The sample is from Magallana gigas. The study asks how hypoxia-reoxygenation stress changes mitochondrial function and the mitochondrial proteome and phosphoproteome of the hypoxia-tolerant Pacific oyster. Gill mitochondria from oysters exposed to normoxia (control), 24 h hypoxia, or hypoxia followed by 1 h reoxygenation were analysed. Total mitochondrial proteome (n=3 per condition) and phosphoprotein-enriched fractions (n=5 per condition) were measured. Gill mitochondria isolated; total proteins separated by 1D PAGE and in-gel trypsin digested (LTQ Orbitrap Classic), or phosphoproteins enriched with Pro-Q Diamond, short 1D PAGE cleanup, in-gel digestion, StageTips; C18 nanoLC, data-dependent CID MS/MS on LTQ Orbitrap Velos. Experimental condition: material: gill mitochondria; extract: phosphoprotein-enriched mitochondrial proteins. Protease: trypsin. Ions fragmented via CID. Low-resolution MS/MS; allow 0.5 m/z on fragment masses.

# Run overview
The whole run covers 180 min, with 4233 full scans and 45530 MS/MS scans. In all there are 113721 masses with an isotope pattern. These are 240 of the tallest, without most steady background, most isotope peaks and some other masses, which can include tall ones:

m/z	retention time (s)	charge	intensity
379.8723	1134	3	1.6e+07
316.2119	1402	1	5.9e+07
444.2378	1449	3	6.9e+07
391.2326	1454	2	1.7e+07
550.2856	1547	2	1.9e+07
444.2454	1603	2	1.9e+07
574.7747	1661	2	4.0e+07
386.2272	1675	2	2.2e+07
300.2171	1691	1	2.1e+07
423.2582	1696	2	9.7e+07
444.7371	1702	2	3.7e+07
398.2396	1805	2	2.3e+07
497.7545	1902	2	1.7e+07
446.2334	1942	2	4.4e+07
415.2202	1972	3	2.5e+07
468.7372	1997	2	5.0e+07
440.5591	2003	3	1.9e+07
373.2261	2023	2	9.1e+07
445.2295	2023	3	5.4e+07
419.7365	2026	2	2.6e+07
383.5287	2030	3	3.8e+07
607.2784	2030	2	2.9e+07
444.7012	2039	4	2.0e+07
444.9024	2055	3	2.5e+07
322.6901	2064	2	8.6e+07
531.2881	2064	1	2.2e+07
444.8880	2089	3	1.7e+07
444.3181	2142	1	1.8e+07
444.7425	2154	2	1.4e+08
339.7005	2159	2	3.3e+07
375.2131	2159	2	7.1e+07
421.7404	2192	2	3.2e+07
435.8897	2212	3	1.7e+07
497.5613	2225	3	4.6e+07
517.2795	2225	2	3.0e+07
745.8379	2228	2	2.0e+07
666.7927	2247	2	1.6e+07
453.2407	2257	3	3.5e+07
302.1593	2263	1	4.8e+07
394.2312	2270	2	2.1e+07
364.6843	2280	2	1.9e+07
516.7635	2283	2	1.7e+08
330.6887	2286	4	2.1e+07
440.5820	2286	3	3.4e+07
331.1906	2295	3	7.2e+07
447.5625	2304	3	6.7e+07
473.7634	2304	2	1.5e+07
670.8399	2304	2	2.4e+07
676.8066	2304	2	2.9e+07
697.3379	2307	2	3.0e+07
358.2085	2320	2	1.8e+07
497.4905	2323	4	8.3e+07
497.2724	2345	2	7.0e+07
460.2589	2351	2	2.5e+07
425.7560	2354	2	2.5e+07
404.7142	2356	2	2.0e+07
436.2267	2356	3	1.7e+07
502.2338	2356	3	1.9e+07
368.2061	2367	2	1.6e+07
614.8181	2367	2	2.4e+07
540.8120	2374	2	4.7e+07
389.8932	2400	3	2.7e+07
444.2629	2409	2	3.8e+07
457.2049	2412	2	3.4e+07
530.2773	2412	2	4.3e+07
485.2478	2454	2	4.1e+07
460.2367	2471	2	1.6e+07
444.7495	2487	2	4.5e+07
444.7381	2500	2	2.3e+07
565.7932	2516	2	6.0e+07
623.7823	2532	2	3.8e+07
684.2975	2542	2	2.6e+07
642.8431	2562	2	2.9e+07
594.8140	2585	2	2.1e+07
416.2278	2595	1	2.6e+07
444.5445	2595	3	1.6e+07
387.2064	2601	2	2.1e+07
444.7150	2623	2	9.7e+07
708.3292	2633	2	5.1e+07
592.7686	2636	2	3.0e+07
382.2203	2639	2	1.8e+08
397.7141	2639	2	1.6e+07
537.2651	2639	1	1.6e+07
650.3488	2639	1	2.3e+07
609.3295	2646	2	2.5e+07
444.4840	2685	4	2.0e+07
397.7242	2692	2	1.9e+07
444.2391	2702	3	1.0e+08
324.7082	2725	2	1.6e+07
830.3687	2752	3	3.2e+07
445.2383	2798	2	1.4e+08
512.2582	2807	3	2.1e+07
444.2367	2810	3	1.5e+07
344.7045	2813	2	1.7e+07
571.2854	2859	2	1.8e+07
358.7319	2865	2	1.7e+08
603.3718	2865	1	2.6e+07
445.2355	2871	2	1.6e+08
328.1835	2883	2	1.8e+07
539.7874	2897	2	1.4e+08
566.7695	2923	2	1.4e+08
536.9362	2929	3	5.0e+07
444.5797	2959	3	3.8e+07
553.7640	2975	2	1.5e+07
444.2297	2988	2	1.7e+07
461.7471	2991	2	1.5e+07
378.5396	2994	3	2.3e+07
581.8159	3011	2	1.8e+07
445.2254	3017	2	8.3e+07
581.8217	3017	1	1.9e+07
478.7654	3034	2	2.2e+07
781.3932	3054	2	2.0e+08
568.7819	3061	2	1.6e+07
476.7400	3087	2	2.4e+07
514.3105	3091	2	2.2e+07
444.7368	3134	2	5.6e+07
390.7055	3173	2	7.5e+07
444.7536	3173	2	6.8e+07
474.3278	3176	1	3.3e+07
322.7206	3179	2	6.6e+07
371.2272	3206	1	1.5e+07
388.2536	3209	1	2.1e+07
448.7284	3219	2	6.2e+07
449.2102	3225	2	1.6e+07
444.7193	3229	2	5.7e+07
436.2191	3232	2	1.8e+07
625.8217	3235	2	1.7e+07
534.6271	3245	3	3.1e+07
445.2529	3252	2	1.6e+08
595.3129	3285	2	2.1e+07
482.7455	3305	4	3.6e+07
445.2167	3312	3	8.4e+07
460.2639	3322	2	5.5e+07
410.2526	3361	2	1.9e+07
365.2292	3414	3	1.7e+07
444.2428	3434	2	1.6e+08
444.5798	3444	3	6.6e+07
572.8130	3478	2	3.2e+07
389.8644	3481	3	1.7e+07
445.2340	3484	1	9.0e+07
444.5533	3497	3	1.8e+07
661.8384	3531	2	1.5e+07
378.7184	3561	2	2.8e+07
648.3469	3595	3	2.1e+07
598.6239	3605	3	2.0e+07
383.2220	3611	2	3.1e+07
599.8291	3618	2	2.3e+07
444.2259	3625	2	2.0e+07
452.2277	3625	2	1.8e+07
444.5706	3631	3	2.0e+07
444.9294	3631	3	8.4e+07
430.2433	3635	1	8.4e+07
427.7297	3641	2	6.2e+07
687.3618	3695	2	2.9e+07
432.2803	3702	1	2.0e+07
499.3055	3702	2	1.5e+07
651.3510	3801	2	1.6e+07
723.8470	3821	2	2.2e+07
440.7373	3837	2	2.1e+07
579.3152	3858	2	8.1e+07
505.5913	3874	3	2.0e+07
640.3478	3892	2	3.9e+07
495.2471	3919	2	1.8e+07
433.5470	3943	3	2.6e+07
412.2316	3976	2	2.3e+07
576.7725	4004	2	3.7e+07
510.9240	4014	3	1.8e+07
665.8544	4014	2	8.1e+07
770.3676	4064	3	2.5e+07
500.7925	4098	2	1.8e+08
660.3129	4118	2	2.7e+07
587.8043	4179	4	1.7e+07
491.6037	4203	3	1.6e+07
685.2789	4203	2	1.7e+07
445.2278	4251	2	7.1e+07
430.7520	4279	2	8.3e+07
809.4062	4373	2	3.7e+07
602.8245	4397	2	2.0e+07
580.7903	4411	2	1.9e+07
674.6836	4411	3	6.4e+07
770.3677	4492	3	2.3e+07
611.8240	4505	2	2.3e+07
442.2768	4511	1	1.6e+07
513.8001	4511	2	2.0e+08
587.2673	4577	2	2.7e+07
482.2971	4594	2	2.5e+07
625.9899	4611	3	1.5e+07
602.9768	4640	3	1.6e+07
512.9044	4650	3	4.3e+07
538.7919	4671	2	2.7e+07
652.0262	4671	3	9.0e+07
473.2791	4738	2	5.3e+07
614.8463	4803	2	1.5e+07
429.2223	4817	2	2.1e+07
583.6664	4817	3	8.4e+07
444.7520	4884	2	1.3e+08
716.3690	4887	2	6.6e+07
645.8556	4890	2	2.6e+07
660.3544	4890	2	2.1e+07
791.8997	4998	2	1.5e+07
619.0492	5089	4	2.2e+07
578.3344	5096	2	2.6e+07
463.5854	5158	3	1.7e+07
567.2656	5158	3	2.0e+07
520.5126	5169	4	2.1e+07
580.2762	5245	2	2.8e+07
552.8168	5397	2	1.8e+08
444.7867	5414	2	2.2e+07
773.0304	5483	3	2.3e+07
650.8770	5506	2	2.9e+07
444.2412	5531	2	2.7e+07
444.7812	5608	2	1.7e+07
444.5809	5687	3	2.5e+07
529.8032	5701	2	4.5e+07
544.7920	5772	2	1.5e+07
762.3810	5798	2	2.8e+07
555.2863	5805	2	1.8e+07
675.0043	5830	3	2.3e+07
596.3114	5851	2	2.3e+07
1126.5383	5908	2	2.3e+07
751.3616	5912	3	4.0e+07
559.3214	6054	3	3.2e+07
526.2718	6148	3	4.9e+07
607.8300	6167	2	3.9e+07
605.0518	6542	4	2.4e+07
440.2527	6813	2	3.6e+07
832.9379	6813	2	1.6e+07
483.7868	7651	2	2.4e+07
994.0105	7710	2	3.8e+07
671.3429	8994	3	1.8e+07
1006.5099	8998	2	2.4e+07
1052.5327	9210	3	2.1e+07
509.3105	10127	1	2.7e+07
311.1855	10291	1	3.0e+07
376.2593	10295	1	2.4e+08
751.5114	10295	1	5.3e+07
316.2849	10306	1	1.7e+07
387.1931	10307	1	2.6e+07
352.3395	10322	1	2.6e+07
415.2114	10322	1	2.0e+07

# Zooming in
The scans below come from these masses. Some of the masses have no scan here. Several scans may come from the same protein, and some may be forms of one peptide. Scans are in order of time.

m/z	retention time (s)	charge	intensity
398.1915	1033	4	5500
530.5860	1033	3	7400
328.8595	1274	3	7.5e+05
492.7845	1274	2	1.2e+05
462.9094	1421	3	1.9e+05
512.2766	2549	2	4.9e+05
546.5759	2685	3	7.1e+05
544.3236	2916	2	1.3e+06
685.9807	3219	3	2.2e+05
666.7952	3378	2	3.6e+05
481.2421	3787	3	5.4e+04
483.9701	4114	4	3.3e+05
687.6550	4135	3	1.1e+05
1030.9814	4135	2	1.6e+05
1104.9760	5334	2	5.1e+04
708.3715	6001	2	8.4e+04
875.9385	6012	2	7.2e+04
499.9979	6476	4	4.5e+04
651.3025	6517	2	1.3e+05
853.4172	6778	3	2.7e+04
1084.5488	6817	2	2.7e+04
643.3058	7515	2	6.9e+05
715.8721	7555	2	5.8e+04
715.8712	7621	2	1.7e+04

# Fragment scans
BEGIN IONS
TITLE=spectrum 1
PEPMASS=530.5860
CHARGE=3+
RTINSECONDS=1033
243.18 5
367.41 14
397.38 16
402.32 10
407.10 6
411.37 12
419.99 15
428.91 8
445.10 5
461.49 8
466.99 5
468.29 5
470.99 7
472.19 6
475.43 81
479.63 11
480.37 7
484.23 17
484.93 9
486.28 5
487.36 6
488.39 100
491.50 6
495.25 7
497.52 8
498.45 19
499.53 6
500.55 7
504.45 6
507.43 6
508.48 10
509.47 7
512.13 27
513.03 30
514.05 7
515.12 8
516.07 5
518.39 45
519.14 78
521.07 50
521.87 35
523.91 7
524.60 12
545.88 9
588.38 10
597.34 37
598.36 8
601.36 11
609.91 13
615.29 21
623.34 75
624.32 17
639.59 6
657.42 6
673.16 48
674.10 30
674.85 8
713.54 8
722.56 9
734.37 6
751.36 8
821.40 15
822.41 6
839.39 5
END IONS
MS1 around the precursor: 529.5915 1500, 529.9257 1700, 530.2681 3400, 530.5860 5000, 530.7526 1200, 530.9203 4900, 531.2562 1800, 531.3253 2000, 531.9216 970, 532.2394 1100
Candidate sequences: {"ELEKDSHQPEYSK": "very high, 99%"}
Source protein: EF-hand domain-containing protein (A0A8W8HVX8, Magallana gigas)
Assignments: b2 (243.18) | y3 (397.38) | b7-H2O(2+) (411.37) | b8-H2O(2+) (475.43) | b8(2+) (484.23) | y8(2+) (488.39) | y9(2+) (545.88) | b10-H2O(2+) (588.38) | b10(2+) (597.34) | y10(2+) (609.91) | b5 (615.29) | y5 (623.34) | y5+i (624.32) | y6 (751.36) | b7-H2O (821.40) | b7 (839.39)

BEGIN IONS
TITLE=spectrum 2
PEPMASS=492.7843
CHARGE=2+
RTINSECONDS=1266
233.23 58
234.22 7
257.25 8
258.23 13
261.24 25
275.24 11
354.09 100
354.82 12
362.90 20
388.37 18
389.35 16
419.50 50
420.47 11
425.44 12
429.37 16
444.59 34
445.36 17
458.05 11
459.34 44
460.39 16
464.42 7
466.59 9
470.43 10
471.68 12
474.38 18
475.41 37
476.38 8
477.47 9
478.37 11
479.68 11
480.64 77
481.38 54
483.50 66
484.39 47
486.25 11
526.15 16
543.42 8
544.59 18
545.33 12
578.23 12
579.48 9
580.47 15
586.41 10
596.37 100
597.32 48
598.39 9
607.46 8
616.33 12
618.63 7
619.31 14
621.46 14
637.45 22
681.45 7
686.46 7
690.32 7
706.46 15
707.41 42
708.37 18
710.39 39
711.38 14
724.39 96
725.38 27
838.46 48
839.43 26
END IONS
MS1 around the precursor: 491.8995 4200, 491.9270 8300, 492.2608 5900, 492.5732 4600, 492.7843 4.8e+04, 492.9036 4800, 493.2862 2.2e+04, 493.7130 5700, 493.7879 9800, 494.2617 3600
Candidate sequences: {"FLQHAIQK": "very high, 99%"}
Source protein: EF-hand domain-containing protein (A0A8W8HVX8, Magallana gigas)
Assignments: a2 (233.23) | y2-H2O (257.25) | b2 (261.24) | y2 (275.24) | y6(2+) (362.90) | y3 (388.37) | y7(2+) (419.50) | y4 (459.34) | y4+i (460.39) | prec-H2O(2+) (483.50) | y5 (596.37) | b6 (710.39) | b6+i (711.38) | y6 (724.39) | y6+i (725.38) | b7 (838.46) | b7+i (839.43)

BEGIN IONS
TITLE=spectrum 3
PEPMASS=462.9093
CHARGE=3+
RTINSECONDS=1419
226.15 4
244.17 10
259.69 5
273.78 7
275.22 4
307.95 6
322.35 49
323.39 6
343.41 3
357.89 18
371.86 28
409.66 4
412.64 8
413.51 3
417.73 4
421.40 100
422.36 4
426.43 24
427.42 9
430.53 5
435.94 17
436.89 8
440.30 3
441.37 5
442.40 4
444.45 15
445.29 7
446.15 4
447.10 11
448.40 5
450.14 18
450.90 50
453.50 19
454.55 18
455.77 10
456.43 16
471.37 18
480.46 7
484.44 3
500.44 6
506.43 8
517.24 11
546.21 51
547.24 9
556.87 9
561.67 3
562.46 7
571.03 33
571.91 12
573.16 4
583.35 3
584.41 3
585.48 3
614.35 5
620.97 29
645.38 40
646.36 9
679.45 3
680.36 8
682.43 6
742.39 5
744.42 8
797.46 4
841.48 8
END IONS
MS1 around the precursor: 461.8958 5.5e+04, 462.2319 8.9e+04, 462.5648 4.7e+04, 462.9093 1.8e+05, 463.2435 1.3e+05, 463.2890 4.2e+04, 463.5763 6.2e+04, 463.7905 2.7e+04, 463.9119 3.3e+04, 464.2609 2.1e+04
Candidate sequences: {"HHGDVPVQELQK": "very high, 99%"}
Source protein: Phosphatidylinositol 3-kinase regulatory subunit alpha (CGI_10026383, K1QRS6, Magallana gigas)
Assignments: b6(2+) (322.35) | b7(2+) or b10(3+) (371.86) | y7(2+) (421.40) | b8(2+) (435.94) | b4 (447.10) | y4 (517.24) | b5 (546.21) | b5+i (547.24) | y10(2+) or b10(2+) (556.87) | b11(2+) (620.97) | y5 (645.38) | y5+i (646.36) | b7 (742.39) | y6 (744.42) | y7 (841.48)

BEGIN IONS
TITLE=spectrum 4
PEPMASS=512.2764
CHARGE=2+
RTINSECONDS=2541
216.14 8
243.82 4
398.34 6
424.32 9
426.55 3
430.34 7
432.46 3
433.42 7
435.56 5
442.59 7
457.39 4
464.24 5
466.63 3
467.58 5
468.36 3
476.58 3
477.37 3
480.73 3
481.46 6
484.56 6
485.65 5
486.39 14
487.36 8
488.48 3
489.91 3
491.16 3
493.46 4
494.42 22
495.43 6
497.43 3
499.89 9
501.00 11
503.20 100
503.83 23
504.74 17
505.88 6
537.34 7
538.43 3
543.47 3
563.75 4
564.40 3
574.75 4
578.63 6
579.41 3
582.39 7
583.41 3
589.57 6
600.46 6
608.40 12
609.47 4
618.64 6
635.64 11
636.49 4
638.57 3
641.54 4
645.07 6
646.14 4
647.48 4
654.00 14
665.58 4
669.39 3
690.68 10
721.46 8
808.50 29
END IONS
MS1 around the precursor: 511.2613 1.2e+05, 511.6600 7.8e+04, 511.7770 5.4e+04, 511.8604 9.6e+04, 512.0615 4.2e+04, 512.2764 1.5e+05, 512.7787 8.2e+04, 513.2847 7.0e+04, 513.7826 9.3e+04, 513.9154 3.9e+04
Candidate sequences: {"NTSLAIYNK": "very high, 99%"}
Source protein: Phosphatidylinositol 3-kinase regulatory subunit alpha (CGI_10026383, K1QRS6, Magallana gigas)
Assignments: b2 (216.14) | b4-H2O (398.34) | y3 (424.32) | prec-H2O(2+) (503.20) | y4 (537.34) | y4+i (538.43) | b6-H2O (582.39) | b6 (600.46) | y5 (608.40) | y5+i (609.47) | y6 (721.46) | y7 (808.50)

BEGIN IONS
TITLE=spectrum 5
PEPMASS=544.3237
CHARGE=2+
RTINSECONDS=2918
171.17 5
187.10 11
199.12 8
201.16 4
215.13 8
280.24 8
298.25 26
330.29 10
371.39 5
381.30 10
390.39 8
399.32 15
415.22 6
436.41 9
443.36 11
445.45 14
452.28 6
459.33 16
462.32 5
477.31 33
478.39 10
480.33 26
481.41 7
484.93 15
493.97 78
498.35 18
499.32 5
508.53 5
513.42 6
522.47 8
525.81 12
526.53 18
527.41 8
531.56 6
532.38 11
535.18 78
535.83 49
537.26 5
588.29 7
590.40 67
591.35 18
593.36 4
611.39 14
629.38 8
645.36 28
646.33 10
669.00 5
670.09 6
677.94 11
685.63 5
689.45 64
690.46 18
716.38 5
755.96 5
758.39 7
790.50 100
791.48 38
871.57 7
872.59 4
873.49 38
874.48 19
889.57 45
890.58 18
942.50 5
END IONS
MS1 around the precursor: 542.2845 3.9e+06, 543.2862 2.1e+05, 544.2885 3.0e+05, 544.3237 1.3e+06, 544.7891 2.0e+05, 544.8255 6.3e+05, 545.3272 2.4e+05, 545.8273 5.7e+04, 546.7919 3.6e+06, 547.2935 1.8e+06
Candidate sequences: {"TPVTVISSGVK": "very high, 99%"}
Source protein: Carbohydrate kinase PfkB domain-containing protein (A0A8W8N1T1, Magallana gigas)
Assignments: a2 (171.17) | b2 (199.12) | b3-H2O (280.24) | b3 (298.25) | a4 (371.39) | b4-H2O (381.30) | y4 (390.39) | b4 (399.32) | y9-H2O(2+) (436.41) | y9(2+) (445.45) | y5-H2O (459.33) | y5 (477.31) | y5+i (478.39) | b5-H2O (480.33) | b5-H2O+i (481.41) | y10-H2O(2+) (484.93) | y10(2+) (493.97) | b5 (498.35) | b5+i (499.32) | prec-H2O(2+) (535.18) | y6 (590.40) | y6+i (591.35) | b6-H2O (593.36) | b6 (611.39) | y7 (689.45) | y7+i (690.46) | y8 (790.50) | y8+i (791.48) | y9-H2O (871.57) | y9 (889.57) | y9+i (890.58)

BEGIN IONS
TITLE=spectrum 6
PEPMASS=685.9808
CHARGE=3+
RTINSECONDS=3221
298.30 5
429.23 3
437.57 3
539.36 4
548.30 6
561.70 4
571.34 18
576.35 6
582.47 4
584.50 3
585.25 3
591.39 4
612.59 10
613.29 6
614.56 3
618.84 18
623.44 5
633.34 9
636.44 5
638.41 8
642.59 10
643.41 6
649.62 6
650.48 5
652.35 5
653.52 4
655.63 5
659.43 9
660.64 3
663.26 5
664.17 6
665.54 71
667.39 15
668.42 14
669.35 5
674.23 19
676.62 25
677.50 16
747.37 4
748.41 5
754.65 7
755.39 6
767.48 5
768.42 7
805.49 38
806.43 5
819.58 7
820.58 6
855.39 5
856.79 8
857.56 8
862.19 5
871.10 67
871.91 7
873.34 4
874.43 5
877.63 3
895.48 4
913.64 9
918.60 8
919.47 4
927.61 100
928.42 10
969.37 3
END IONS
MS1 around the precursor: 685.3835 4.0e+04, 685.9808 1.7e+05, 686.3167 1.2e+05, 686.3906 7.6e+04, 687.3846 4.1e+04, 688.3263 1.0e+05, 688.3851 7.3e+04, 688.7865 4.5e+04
Candidate sequences: {"TTIMTDETEKC[+57.0215]SNELQR": "very high, 98%"}
Source protein: ADAM10 endopeptidase (CGI_10004989, K1PX12, Magallana gigas)
Assignments: b4-H2O (429.23) | b5 (548.30) | y9(2+) (582.47) | y15(3+) (618.84) | y5 (659.43) | b6 (663.26) | y13(2+) (805.49) | y14(2+) (871.10) | y15(2+) (927.61)

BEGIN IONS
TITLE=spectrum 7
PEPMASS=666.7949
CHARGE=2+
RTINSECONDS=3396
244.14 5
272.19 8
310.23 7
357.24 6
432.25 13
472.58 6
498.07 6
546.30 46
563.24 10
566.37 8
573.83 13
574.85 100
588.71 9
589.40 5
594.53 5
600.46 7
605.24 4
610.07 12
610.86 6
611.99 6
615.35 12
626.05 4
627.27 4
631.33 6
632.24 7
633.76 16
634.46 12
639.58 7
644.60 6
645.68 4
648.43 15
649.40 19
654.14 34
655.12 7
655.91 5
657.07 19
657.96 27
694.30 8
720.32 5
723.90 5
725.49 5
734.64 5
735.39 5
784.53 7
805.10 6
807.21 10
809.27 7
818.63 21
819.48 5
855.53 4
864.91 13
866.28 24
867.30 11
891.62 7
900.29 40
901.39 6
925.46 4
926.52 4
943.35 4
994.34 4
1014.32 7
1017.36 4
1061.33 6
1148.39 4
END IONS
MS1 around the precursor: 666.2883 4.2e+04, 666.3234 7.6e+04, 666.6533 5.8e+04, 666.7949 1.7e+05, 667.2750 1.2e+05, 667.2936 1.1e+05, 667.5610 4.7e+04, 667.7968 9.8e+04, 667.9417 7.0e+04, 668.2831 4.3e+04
Candidate sequences: {"LAGPQGDMMC[+57.0215]PR": "very high, 99%"}
Source protein: EF-hand domain-containing protein (A0A8W8HVX8, Magallana gigas)
Assignments: y2 (272.19) | y3 (432.25) | y9(2+) (546.30) | y4 (563.24) | y10(2+) (574.85) | prec-H2O(2+) (657.96) | y5 (694.30) | y6 (809.27) | y7 (866.28) | y7+i (867.30) | b9 (901.39) | y8 (994.34) | b10 (1061.33) | y10 (1148.39)

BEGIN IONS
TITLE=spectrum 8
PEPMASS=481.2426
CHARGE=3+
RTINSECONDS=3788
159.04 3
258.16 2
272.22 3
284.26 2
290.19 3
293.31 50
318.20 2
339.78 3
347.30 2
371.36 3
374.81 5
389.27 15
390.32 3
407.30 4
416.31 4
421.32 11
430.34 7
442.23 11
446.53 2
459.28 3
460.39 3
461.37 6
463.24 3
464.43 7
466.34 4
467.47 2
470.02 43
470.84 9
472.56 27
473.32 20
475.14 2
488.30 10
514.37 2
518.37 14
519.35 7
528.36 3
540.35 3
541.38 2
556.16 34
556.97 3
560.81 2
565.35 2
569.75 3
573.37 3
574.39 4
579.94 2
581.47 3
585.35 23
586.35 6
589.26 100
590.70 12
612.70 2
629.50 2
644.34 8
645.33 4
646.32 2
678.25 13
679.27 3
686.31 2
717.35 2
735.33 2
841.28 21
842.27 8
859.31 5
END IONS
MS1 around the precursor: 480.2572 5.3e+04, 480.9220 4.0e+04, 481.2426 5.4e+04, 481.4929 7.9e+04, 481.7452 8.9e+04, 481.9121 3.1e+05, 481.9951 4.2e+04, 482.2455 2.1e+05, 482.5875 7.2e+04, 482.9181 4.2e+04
Candidate sequences: {"SPSRTASATSSHPR": "high, 95%"}
Source protein: C2H2-type domain-containing protein (A0A8W8JIE5, Magallana gigas)
Assignments: b9-H2O(2+) (421.32) | y12(2+) (629.50) | y13(2+) (678.25) | b9 (859.31)

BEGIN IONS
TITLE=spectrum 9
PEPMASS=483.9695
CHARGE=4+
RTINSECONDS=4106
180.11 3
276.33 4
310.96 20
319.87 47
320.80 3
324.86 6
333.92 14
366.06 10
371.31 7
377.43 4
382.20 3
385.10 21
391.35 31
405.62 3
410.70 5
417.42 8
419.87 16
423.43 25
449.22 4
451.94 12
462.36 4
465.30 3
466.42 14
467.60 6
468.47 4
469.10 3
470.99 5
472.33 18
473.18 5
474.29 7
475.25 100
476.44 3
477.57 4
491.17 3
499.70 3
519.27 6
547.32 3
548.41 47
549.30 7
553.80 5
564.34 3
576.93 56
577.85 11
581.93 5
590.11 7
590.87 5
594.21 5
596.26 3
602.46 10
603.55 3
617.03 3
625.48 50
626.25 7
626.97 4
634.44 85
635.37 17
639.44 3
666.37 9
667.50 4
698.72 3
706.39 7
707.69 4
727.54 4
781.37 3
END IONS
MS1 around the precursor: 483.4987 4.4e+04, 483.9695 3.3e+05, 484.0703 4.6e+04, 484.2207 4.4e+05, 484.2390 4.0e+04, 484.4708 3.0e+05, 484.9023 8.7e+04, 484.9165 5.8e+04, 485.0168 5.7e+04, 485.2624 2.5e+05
Candidate sequences: {"FKADGFDGPQEYHYMK": "very high, 99%"}
Source protein: EF-hand domain-containing protein (A0A8W8HVX8, Magallana gigas)
Assignments: b6(2+) (333.92) | y8(3+) (366.06) | y9(3+) (385.10) | b7(2+) (391.35) | b8(2+) (419.87) | y10(3+) (423.43) | b4 (462.36) | y11(3+) (472.33) | b5 (519.27) | y8(2+) (548.41) | y9(2+) (576.93) | y10-H2O(2+) (625.48) | y10(2+) (634.44) | b6 (666.37) | b6+i (667.50) | b7 (781.37)

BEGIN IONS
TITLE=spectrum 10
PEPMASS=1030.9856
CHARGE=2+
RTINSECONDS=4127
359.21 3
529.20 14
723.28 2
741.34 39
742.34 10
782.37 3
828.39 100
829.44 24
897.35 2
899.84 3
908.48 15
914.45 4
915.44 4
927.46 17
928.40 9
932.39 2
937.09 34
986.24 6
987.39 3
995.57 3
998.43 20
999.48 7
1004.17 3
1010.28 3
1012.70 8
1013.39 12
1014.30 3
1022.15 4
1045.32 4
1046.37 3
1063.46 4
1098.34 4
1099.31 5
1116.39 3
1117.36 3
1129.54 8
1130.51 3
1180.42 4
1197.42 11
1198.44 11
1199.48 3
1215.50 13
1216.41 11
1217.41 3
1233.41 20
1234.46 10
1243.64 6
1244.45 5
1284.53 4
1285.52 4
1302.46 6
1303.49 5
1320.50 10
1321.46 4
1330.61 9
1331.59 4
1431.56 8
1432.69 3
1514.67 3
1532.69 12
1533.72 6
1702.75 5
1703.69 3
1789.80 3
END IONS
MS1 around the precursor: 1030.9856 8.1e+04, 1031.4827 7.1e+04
Candidate sequences: {"STGPGETTSNMAVSPDGLSPR": "very high, 99%"}
Source protein: Acyl-CoA dehydrogenase family member 10 (CGI_10016329, K1PQB4, Magallana gigas)
Assignments: y3 (359.21) | b6 or y5 (529.20) | y7-H2O (723.28) | y7 (741.34) | y7+i (742.34) | y8 (828.39) | y8+i (829.44) | y18(2+) (908.48) | b10-H2O (914.45) | b10-NH3 (915.44) | y9 (927.46) | y9+i (928.40) | b10 (932.39) | y19(2+) (937.09) | y10 (998.43) | y10+i (999.48) | prec-H2O(2+) (1022.15) | b11-H2O (1045.32) | b11 (1063.46) | b12-H2O (1116.39) | b12-NH3 (1117.36) | y11 (1129.54) | y11+i (1130.51) | b13-H2O (1215.50) | b13-H2O+i (1216.41) | b13 (1233.41) | b13+i (1234.46) | y12 (1243.64) | y12+i (1244.45) | b14-H2O (1302.46) | b14 (1320.50) | b14+i (1321.46) | y13 (1330.61) | y13+i (1331.59) | y14 (1431.56) | y14+i (1432.69) | y15 (1532.69) | y15+i (1533.72) | b18 (1702.75) | b18+i (1703.69) | b19 (1789.80)

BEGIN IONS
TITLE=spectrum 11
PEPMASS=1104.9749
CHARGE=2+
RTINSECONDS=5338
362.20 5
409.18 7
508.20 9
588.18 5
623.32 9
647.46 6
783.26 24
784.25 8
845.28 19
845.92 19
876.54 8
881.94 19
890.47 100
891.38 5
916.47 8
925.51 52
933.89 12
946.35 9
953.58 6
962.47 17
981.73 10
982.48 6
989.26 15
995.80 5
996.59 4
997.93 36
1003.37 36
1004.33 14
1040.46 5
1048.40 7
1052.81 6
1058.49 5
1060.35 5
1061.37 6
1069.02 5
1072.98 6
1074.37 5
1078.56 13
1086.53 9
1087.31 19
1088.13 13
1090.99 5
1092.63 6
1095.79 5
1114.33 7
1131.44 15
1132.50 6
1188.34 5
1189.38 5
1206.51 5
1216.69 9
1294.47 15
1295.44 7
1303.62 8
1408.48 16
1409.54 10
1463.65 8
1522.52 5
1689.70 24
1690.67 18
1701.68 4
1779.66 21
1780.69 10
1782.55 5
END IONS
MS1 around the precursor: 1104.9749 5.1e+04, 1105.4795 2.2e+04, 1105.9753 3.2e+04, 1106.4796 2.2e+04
Candidate sequences: {"LTAGSPC[+57.0215]NNYQGYC[+57.0215]DVFSR": "very high, 99%"}
Source protein: ADAM10 endopeptidase (CGI_10004989, K1PX12, Magallana gigas)
Assignments: y3 (409.18) | y4 (508.20) | y5 (623.32) | y6 or b8-H2O (783.26) | y14(2+) (890.47) | y15(2+) (933.89) | y7 (946.35) | y16(2+) (962.47) | y17(2+) (997.93) | y8 (1003.37) | y8+i (1004.33) | y18(2+) (1048.40) | b10-H2O (1060.35) | b10-NH3 (1061.37) | b10 (1078.56) | y9-NH3 (1114.33) | y9 (1131.44) | y9+i (1132.50) | b11-H2O (1188.34) | b11-NH3 (1189.38) | b11 (1206.51) | y10 (1294.47) | y10+i (1295.44) | y11 (1408.48) | y12 (1522.52) | b15 (1701.68) | y14 (1779.66) | y14+i (1780.69) | b16-H2O (1782.55)

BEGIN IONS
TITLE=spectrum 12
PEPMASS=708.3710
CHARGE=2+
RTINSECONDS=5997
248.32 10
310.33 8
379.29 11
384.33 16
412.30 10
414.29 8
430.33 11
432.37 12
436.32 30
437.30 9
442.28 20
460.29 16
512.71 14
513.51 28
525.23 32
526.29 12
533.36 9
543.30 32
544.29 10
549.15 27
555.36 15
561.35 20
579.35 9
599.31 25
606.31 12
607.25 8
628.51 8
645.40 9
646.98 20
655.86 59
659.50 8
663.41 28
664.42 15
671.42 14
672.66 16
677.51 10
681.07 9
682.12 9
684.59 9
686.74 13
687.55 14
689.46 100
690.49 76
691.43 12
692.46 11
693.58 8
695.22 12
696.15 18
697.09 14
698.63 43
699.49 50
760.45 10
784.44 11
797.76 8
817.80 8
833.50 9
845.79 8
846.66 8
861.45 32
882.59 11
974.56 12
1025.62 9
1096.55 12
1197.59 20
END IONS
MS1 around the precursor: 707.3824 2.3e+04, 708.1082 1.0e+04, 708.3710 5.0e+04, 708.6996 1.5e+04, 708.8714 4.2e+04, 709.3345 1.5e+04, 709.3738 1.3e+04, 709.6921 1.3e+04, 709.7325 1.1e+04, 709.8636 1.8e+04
Candidate sequences: {"VNEVLTQNADLLS": "high, 90%"}
Source protein: Transmembrane channel-like protein 7 (CGI_10013960, K1Q7L4, Magallana gigas)
Assignments: a4 (414.29) | b4 (442.28) | b5 (555.36) | prec-H2O(2+) (699.49) | y7 (760.45) | b7 (784.44) | y8 (861.45) | y9 (974.56) | b11 (1197.59)

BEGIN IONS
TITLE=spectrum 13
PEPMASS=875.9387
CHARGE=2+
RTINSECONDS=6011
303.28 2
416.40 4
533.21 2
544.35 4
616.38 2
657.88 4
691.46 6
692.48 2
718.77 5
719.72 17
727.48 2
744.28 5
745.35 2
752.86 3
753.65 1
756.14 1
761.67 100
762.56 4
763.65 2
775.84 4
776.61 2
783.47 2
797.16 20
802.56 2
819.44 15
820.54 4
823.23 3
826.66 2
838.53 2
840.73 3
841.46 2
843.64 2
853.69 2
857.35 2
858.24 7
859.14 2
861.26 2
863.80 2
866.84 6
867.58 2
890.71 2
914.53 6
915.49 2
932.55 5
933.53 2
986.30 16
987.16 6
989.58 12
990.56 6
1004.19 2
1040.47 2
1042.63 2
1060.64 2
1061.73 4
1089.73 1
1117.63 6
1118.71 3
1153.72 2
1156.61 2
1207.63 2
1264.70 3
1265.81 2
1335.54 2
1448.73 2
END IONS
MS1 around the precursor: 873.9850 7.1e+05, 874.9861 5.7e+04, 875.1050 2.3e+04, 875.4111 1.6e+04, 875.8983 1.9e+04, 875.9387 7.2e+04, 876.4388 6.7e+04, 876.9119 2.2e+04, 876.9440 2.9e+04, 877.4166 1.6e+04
Candidate sequences: {"GTAPC[+57.0215]FQGIQFQIQR": "very high, 99%"}
Source protein: ADAM10 endopeptidase (CGI_10004989, K1PX12, Magallana gigas)
Assignments: y3 (416.40) | y4 (544.35) | b6-H2O (616.38) | y5 (691.46) | y5+i (692.48) | b7-H2O (744.28) | y12(2+) (761.67) | y13(2+) (797.16) | b8 or y6 (819.44) | y8 (989.58) | y8+i (990.56) | b10 (1060.64) | y9 (1117.63) | y9+i (1118.71) | b11 (1207.63) | y10 (1264.70) | y10+i (1265.81) | b12 (1335.54) | b13 (1448.73)

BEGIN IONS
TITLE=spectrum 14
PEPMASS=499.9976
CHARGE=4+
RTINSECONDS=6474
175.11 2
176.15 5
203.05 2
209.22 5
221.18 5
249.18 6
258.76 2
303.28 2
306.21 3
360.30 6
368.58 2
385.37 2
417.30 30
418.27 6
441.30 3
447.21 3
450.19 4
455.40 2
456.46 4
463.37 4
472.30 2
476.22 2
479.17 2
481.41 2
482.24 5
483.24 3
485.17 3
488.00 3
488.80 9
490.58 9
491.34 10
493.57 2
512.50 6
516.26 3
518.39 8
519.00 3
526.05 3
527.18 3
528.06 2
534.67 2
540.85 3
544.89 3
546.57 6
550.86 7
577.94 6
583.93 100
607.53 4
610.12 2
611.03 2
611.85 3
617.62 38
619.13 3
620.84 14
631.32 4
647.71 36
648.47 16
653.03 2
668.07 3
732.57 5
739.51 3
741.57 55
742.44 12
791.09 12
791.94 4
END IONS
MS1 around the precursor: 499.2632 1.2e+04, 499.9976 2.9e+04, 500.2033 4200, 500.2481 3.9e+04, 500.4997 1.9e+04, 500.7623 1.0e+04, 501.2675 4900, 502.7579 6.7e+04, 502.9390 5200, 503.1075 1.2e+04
Candidate sequences: {"FTVDKVNFHMFDVGGQR": "very high, 99%"}
Source protein: Guanine nucleotide-binding protein G(s) subunit alpha (CGI_10022272, K1QTU5, Magallana gigas)
Assignments: y1 (175.11) | a2 (221.18) | b2 (249.18) | y2 (303.28) | y3 (360.30) | y4 (417.30) | y4+i (418.27) | b4 (463.37) | b12-H2O(3+) (488.80) | y5 (516.26) | y15(3+) (583.93) | y16(3+) (617.62) | y6 (631.32) | b12(2+) (741.57) | b13(2+) (791.09)

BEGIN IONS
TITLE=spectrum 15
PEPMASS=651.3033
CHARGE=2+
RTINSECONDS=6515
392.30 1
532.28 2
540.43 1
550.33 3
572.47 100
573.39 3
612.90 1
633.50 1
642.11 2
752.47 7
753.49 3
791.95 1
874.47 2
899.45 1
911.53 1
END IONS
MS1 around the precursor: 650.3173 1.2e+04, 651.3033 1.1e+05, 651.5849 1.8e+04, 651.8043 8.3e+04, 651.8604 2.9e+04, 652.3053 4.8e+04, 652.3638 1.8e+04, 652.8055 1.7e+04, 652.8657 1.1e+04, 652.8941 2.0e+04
Candidate sequences: {"SAPFM[+15.9949]PDAFFR": "high, 90%"}
Source protein: EF-hand domain-containing protein (A0A8W8HVX8, Magallana gigas)
Assignments: y4 (540.43) | b5 (550.33) | y9(2+) (572.47) | y6 (752.47) | y6+i (753.49)

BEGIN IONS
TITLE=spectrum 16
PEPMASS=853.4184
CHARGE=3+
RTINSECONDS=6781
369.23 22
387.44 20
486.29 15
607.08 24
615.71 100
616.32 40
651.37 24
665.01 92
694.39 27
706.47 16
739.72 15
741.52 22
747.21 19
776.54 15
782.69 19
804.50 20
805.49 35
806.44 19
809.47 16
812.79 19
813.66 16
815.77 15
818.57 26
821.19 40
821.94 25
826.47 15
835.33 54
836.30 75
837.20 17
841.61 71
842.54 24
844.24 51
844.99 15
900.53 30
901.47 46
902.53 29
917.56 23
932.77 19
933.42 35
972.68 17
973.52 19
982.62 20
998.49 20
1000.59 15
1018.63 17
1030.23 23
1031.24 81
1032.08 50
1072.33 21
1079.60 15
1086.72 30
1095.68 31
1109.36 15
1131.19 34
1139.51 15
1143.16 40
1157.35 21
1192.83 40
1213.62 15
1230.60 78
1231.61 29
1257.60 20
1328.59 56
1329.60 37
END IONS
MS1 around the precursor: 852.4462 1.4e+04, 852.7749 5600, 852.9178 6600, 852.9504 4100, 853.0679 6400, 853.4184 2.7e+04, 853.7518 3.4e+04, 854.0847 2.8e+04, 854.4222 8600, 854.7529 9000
Candidate sequences: {"SPIAPEVFNC[+71.0371]QAPDTGNMEVIVR": "moderate, 70%", "anything else": "very low, 30%"}
Source protein: Acyl-CoA dehydrogenase family member 10 (CGI_10016329, K1PQB4, Magallana gigas), if the peptide is right
Assignments: b4 (369.23) | y3 (387.44) | y4 (486.29) | y11(2+) (615.71) | y12(2+) (651.37) | b12(2+) (665.01) | b7 (694.39) | b15(2+) (821.19) | b8 (841.61) | b8+i (842.54) | y8-NH3 (900.53) | y8 (917.56) | y16(2+) (933.42) | b18(2+) (972.68) | y17(2+) (982.62) | y9-H2O (1000.59) | y9 (1018.63) | b20(2+) (1086.72) | y19(2+) (1095.68) | y20(2+) (1131.19) | b21(2+) (1143.16) | b22(2+) (1192.83) | y11 (1230.60) | y11+i (1231.61) | b11 (1257.60) | b12 (1328.59) | b12+i (1329.60)

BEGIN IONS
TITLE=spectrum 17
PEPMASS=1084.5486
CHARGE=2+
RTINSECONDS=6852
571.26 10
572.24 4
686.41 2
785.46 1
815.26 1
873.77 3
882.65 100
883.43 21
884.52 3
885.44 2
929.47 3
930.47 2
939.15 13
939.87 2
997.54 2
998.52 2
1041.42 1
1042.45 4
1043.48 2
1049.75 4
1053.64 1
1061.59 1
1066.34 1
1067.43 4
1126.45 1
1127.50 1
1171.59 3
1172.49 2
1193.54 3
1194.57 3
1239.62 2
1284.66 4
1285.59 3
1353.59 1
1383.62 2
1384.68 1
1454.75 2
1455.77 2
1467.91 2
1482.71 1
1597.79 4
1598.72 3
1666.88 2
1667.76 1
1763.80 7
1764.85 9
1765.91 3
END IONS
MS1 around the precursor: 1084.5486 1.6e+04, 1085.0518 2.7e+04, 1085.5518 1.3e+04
Candidate sequences: {"YQIPPDAVLELNEDPEVAR": "very high, 99%"}
Source protein: Guanine nucleotide-binding protein G(s) subunit alpha (CGI_10022272, K1QTU5, Magallana gigas)
Assignments: y5 (571.26) | y5+i (572.24) | y16(2+) (882.65) | y8 (929.47) | y8+i (930.47) | y17(2+) (939.15) | b9 (997.54) | b9+i (998.52) | y9 (1042.45) | y9+i (1043.48) | y10 (1171.59) | y10+i (1172.49) | y11 (1284.66) | y11+i (1285.59) | b14 (1597.79) | b14+i (1598.72) | y16 (1763.80) | y16+i (1764.85)

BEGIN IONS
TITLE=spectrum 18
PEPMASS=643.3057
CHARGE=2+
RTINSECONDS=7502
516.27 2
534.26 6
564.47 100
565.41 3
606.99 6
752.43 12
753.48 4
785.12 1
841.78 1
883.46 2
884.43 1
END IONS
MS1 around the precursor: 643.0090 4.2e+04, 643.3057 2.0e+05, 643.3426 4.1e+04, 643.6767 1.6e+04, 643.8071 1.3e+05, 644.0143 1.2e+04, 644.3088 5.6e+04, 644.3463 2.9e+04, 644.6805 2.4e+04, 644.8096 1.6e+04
Relative to scan 15, the neutral mass is about 16.00 Da lighter. Recurring here: scan 15's y6. Moved by the same mass, divided by the ion's charge: that scan's b5 to 534.26, y9(2+) to 564.47.
Candidate sequences: {"SAPFMPDAFFR": "high, 90%"}
Source protein: EF-hand domain-containing protein (A0A8W8HVX8, Magallana gigas)
Assignments: b5-H2O (516.27) | b5 (534.26) | y9(2+) (564.47) | y6 (752.43) | y6+i (753.48) | y7 (883.46) | y7+i (884.43)

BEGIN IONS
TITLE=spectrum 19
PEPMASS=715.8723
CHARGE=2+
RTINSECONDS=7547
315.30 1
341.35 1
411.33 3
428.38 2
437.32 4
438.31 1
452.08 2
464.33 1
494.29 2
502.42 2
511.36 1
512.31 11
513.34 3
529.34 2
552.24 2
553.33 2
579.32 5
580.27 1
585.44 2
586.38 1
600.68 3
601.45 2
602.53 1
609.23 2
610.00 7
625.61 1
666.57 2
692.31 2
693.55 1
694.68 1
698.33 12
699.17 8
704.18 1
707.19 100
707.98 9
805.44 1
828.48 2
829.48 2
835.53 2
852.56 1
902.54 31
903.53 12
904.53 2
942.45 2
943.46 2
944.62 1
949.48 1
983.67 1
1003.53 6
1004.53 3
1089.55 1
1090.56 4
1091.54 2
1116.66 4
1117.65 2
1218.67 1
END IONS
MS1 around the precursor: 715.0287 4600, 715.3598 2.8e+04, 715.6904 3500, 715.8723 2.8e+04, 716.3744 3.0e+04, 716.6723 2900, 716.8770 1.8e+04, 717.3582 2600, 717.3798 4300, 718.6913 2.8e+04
Candidate sequences: {"QWLTPLLN[+0.9840]GEMK": "high, 95%"}
Source protein: Acyl-CoA dehydrogenase family member 10 (CGI_10016329, K1PQB4, Magallana gigas)
Assignments: b3-NH3 (411.33) | y9(2+) (502.42) | b4-NH3 (512.31) | b4-NH3+i (513.34) | b4 (529.34) | y5 (579.32) | y5+i (580.27) | y6 (692.31) | prec-H2O(2+) (707.19) | b7 (852.56) | y8 (902.54) | y8+i (903.53) | y9 (1003.53) | y9+i (1004.53) | y10 (1116.66) | y10+i (1117.65)

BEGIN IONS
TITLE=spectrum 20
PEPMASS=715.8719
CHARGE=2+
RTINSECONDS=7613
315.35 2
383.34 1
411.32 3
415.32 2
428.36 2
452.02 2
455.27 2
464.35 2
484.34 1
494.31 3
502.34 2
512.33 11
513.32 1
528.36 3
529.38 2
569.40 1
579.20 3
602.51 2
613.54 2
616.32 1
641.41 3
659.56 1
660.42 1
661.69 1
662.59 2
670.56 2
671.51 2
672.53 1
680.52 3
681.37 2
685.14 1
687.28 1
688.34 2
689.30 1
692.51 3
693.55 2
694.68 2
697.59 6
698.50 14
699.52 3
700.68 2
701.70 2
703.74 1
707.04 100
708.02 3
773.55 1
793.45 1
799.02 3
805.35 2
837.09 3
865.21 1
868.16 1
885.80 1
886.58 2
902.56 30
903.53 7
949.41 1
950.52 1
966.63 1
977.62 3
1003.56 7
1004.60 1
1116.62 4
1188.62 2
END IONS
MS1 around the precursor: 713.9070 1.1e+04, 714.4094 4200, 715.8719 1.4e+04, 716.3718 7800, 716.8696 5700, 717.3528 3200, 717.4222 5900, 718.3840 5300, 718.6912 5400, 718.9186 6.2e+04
The same precursor as scan 19. The peaks in common include that scan's b4, y5, y6, y8, y9, y9(2+) and y10.
Candidate sequences: {"QWLTPLLN[+0.9840]GEMK": "high, 95%"}
Source protein: Acyl-CoA dehydrogenase family member 10 (CGI_10016329, K1PQB4, Magallana gigas)
Assignments: b3-NH3 (411.32) | y9(2+) (502.34) | b4-NH3 (512.33) | b4-NH3+i (513.32) | b4 (529.38) | y5 (579.20) | y6 (692.51) | y6+i (693.55) | prec-H2O(2+) (707.04) | y8 (902.56) | y8+i (903.53) | y9 (1003.56) | y9+i (1004.60) | y10 (1116.62)

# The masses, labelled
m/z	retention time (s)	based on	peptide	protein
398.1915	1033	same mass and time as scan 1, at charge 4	ELEKDSHQPEYSK	EF-hand domain-containing protein (A0A8W8HVX8)
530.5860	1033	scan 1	ELEKDSHQPEYSK	EF-hand domain-containing protein (A0A8W8HVX8)
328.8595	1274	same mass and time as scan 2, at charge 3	FLQHAIQK	EF-hand domain-containing protein (A0A8W8HVX8)
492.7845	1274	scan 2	FLQHAIQK	EF-hand domain-containing protein (A0A8W8HVX8)
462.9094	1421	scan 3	HHGDVPVQELQK	Phosphatidylinositol 3-kinase regulatory subunit alpha (K1QRS6)
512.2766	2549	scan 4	NTSLAIYNK	Phosphatidylinositol 3-kinase regulatory subunit alpha (K1QRS6)
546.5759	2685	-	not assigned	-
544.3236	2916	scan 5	TPVTVISSGVK	Carbohydrate kinase PfkB domain-containing protein (A0A8W8N1T1)
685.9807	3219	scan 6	TTIMTDETEKC[+57.0215]SNELQR	ADAM10 endopeptidase (K1PX12)
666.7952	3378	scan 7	LAGPQGDMMC[+57.0215]PR	EF-hand domain-containing protein (A0A8W8HVX8)
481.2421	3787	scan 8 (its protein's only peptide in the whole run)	SPSRTASATSSHPR	C2H2-type domain-containing protein (A0A8W8JIE5) (rests on one peptide)
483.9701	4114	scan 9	FKADGFDGPQEYHYMK	EF-hand domain-containing protein (A0A8W8HVX8)
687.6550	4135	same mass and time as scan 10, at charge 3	STGPGETTSNMAVSPDGLSPR	Acyl-CoA dehydrogenase family member 10 (K1PQB4)
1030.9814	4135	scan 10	STGPGETTSNMAVSPDGLSPR	Acyl-CoA dehydrogenase family member 10 (K1PQB4)
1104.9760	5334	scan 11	LTAGSPC[+57.0215]NNYQGYC[+57.0215]DVFSR	ADAM10 endopeptidase (K1PX12)
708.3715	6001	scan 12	VNEVLTQNADLLS	Transmembrane channel-like protein 7 (K1Q7L4)
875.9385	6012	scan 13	GTAPC[+57.0215]FQGIQFQIQR	ADAM10 endopeptidase (K1PX12)
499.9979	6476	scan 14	FTVDKVNFHMFDVGGQR	Guanine nucleotide-binding protein G(s) subunit alpha (K1QTU5)
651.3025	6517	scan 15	SAPFM[+15.9949]PDAFFR	EF-hand domain-containing protein (A0A8W8HVX8)
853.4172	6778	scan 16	SPIAPEVFNC[+71.0371]QAPDTGNMEVIVR (uncertain)	Acyl-CoA dehydrogenase family member 10 (K1PQB4), if the peptide is right
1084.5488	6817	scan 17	YQIPPDAVLELNEDPEVAR	Guanine nucleotide-binding protein G(s) subunit alpha (K1QTU5)
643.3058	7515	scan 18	SAPFMPDAFFR	EF-hand domain-containing protein (A0A8W8HVX8)
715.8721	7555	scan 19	QWLTPLLN[+0.9840]GEMK	Acyl-CoA dehydrogenase family member 10 (K1PQB4)
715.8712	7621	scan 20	QWLTPLLN[+0.9840]GEMK	Acyl-CoA dehydrogenase family member 10 (K1PQB4)

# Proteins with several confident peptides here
- Scans 1, 2, 7, 9, 15 and 18: 5 peptides of EF-hand domain-containing protein (A0A8W8HVX8, Magallana gigas). These scans cover residues 518-530, 604-615 and 623-657 of its 659 residues.
- Scans 3 and 4: 2 peptides of Phosphatidylinositol 3-kinase regulatory subunit alpha (CGI_10026383, K1QRS6, Magallana gigas). These scans cover residues 584-592 and 678-689 of its 900 residues.
- Scans 6, 11 and 13: 3 peptides of ADAM10 endopeptidase (CGI_10004989, K1PX12, Magallana gigas). These scans cover residues 237-268 and 652-670 of its 768 residues.
- Scans 10, 19 and 20: 2 peptides of Acyl-CoA dehydrogenase family member 10 (CGI_10016329, K1PQB4, Magallana gigas). These scans cover residues 643-663 and 780-791 of its 1098 residues. Scan 16 may belong here too.
- Scans 14 and 17: 2 peptides of Guanine nucleotide-binding protein G(s) subunit alpha (CGI_10022272, K1QTU5, Magallana gigas). These scans cover residues 231-247 and 337-355 of its 413 residues.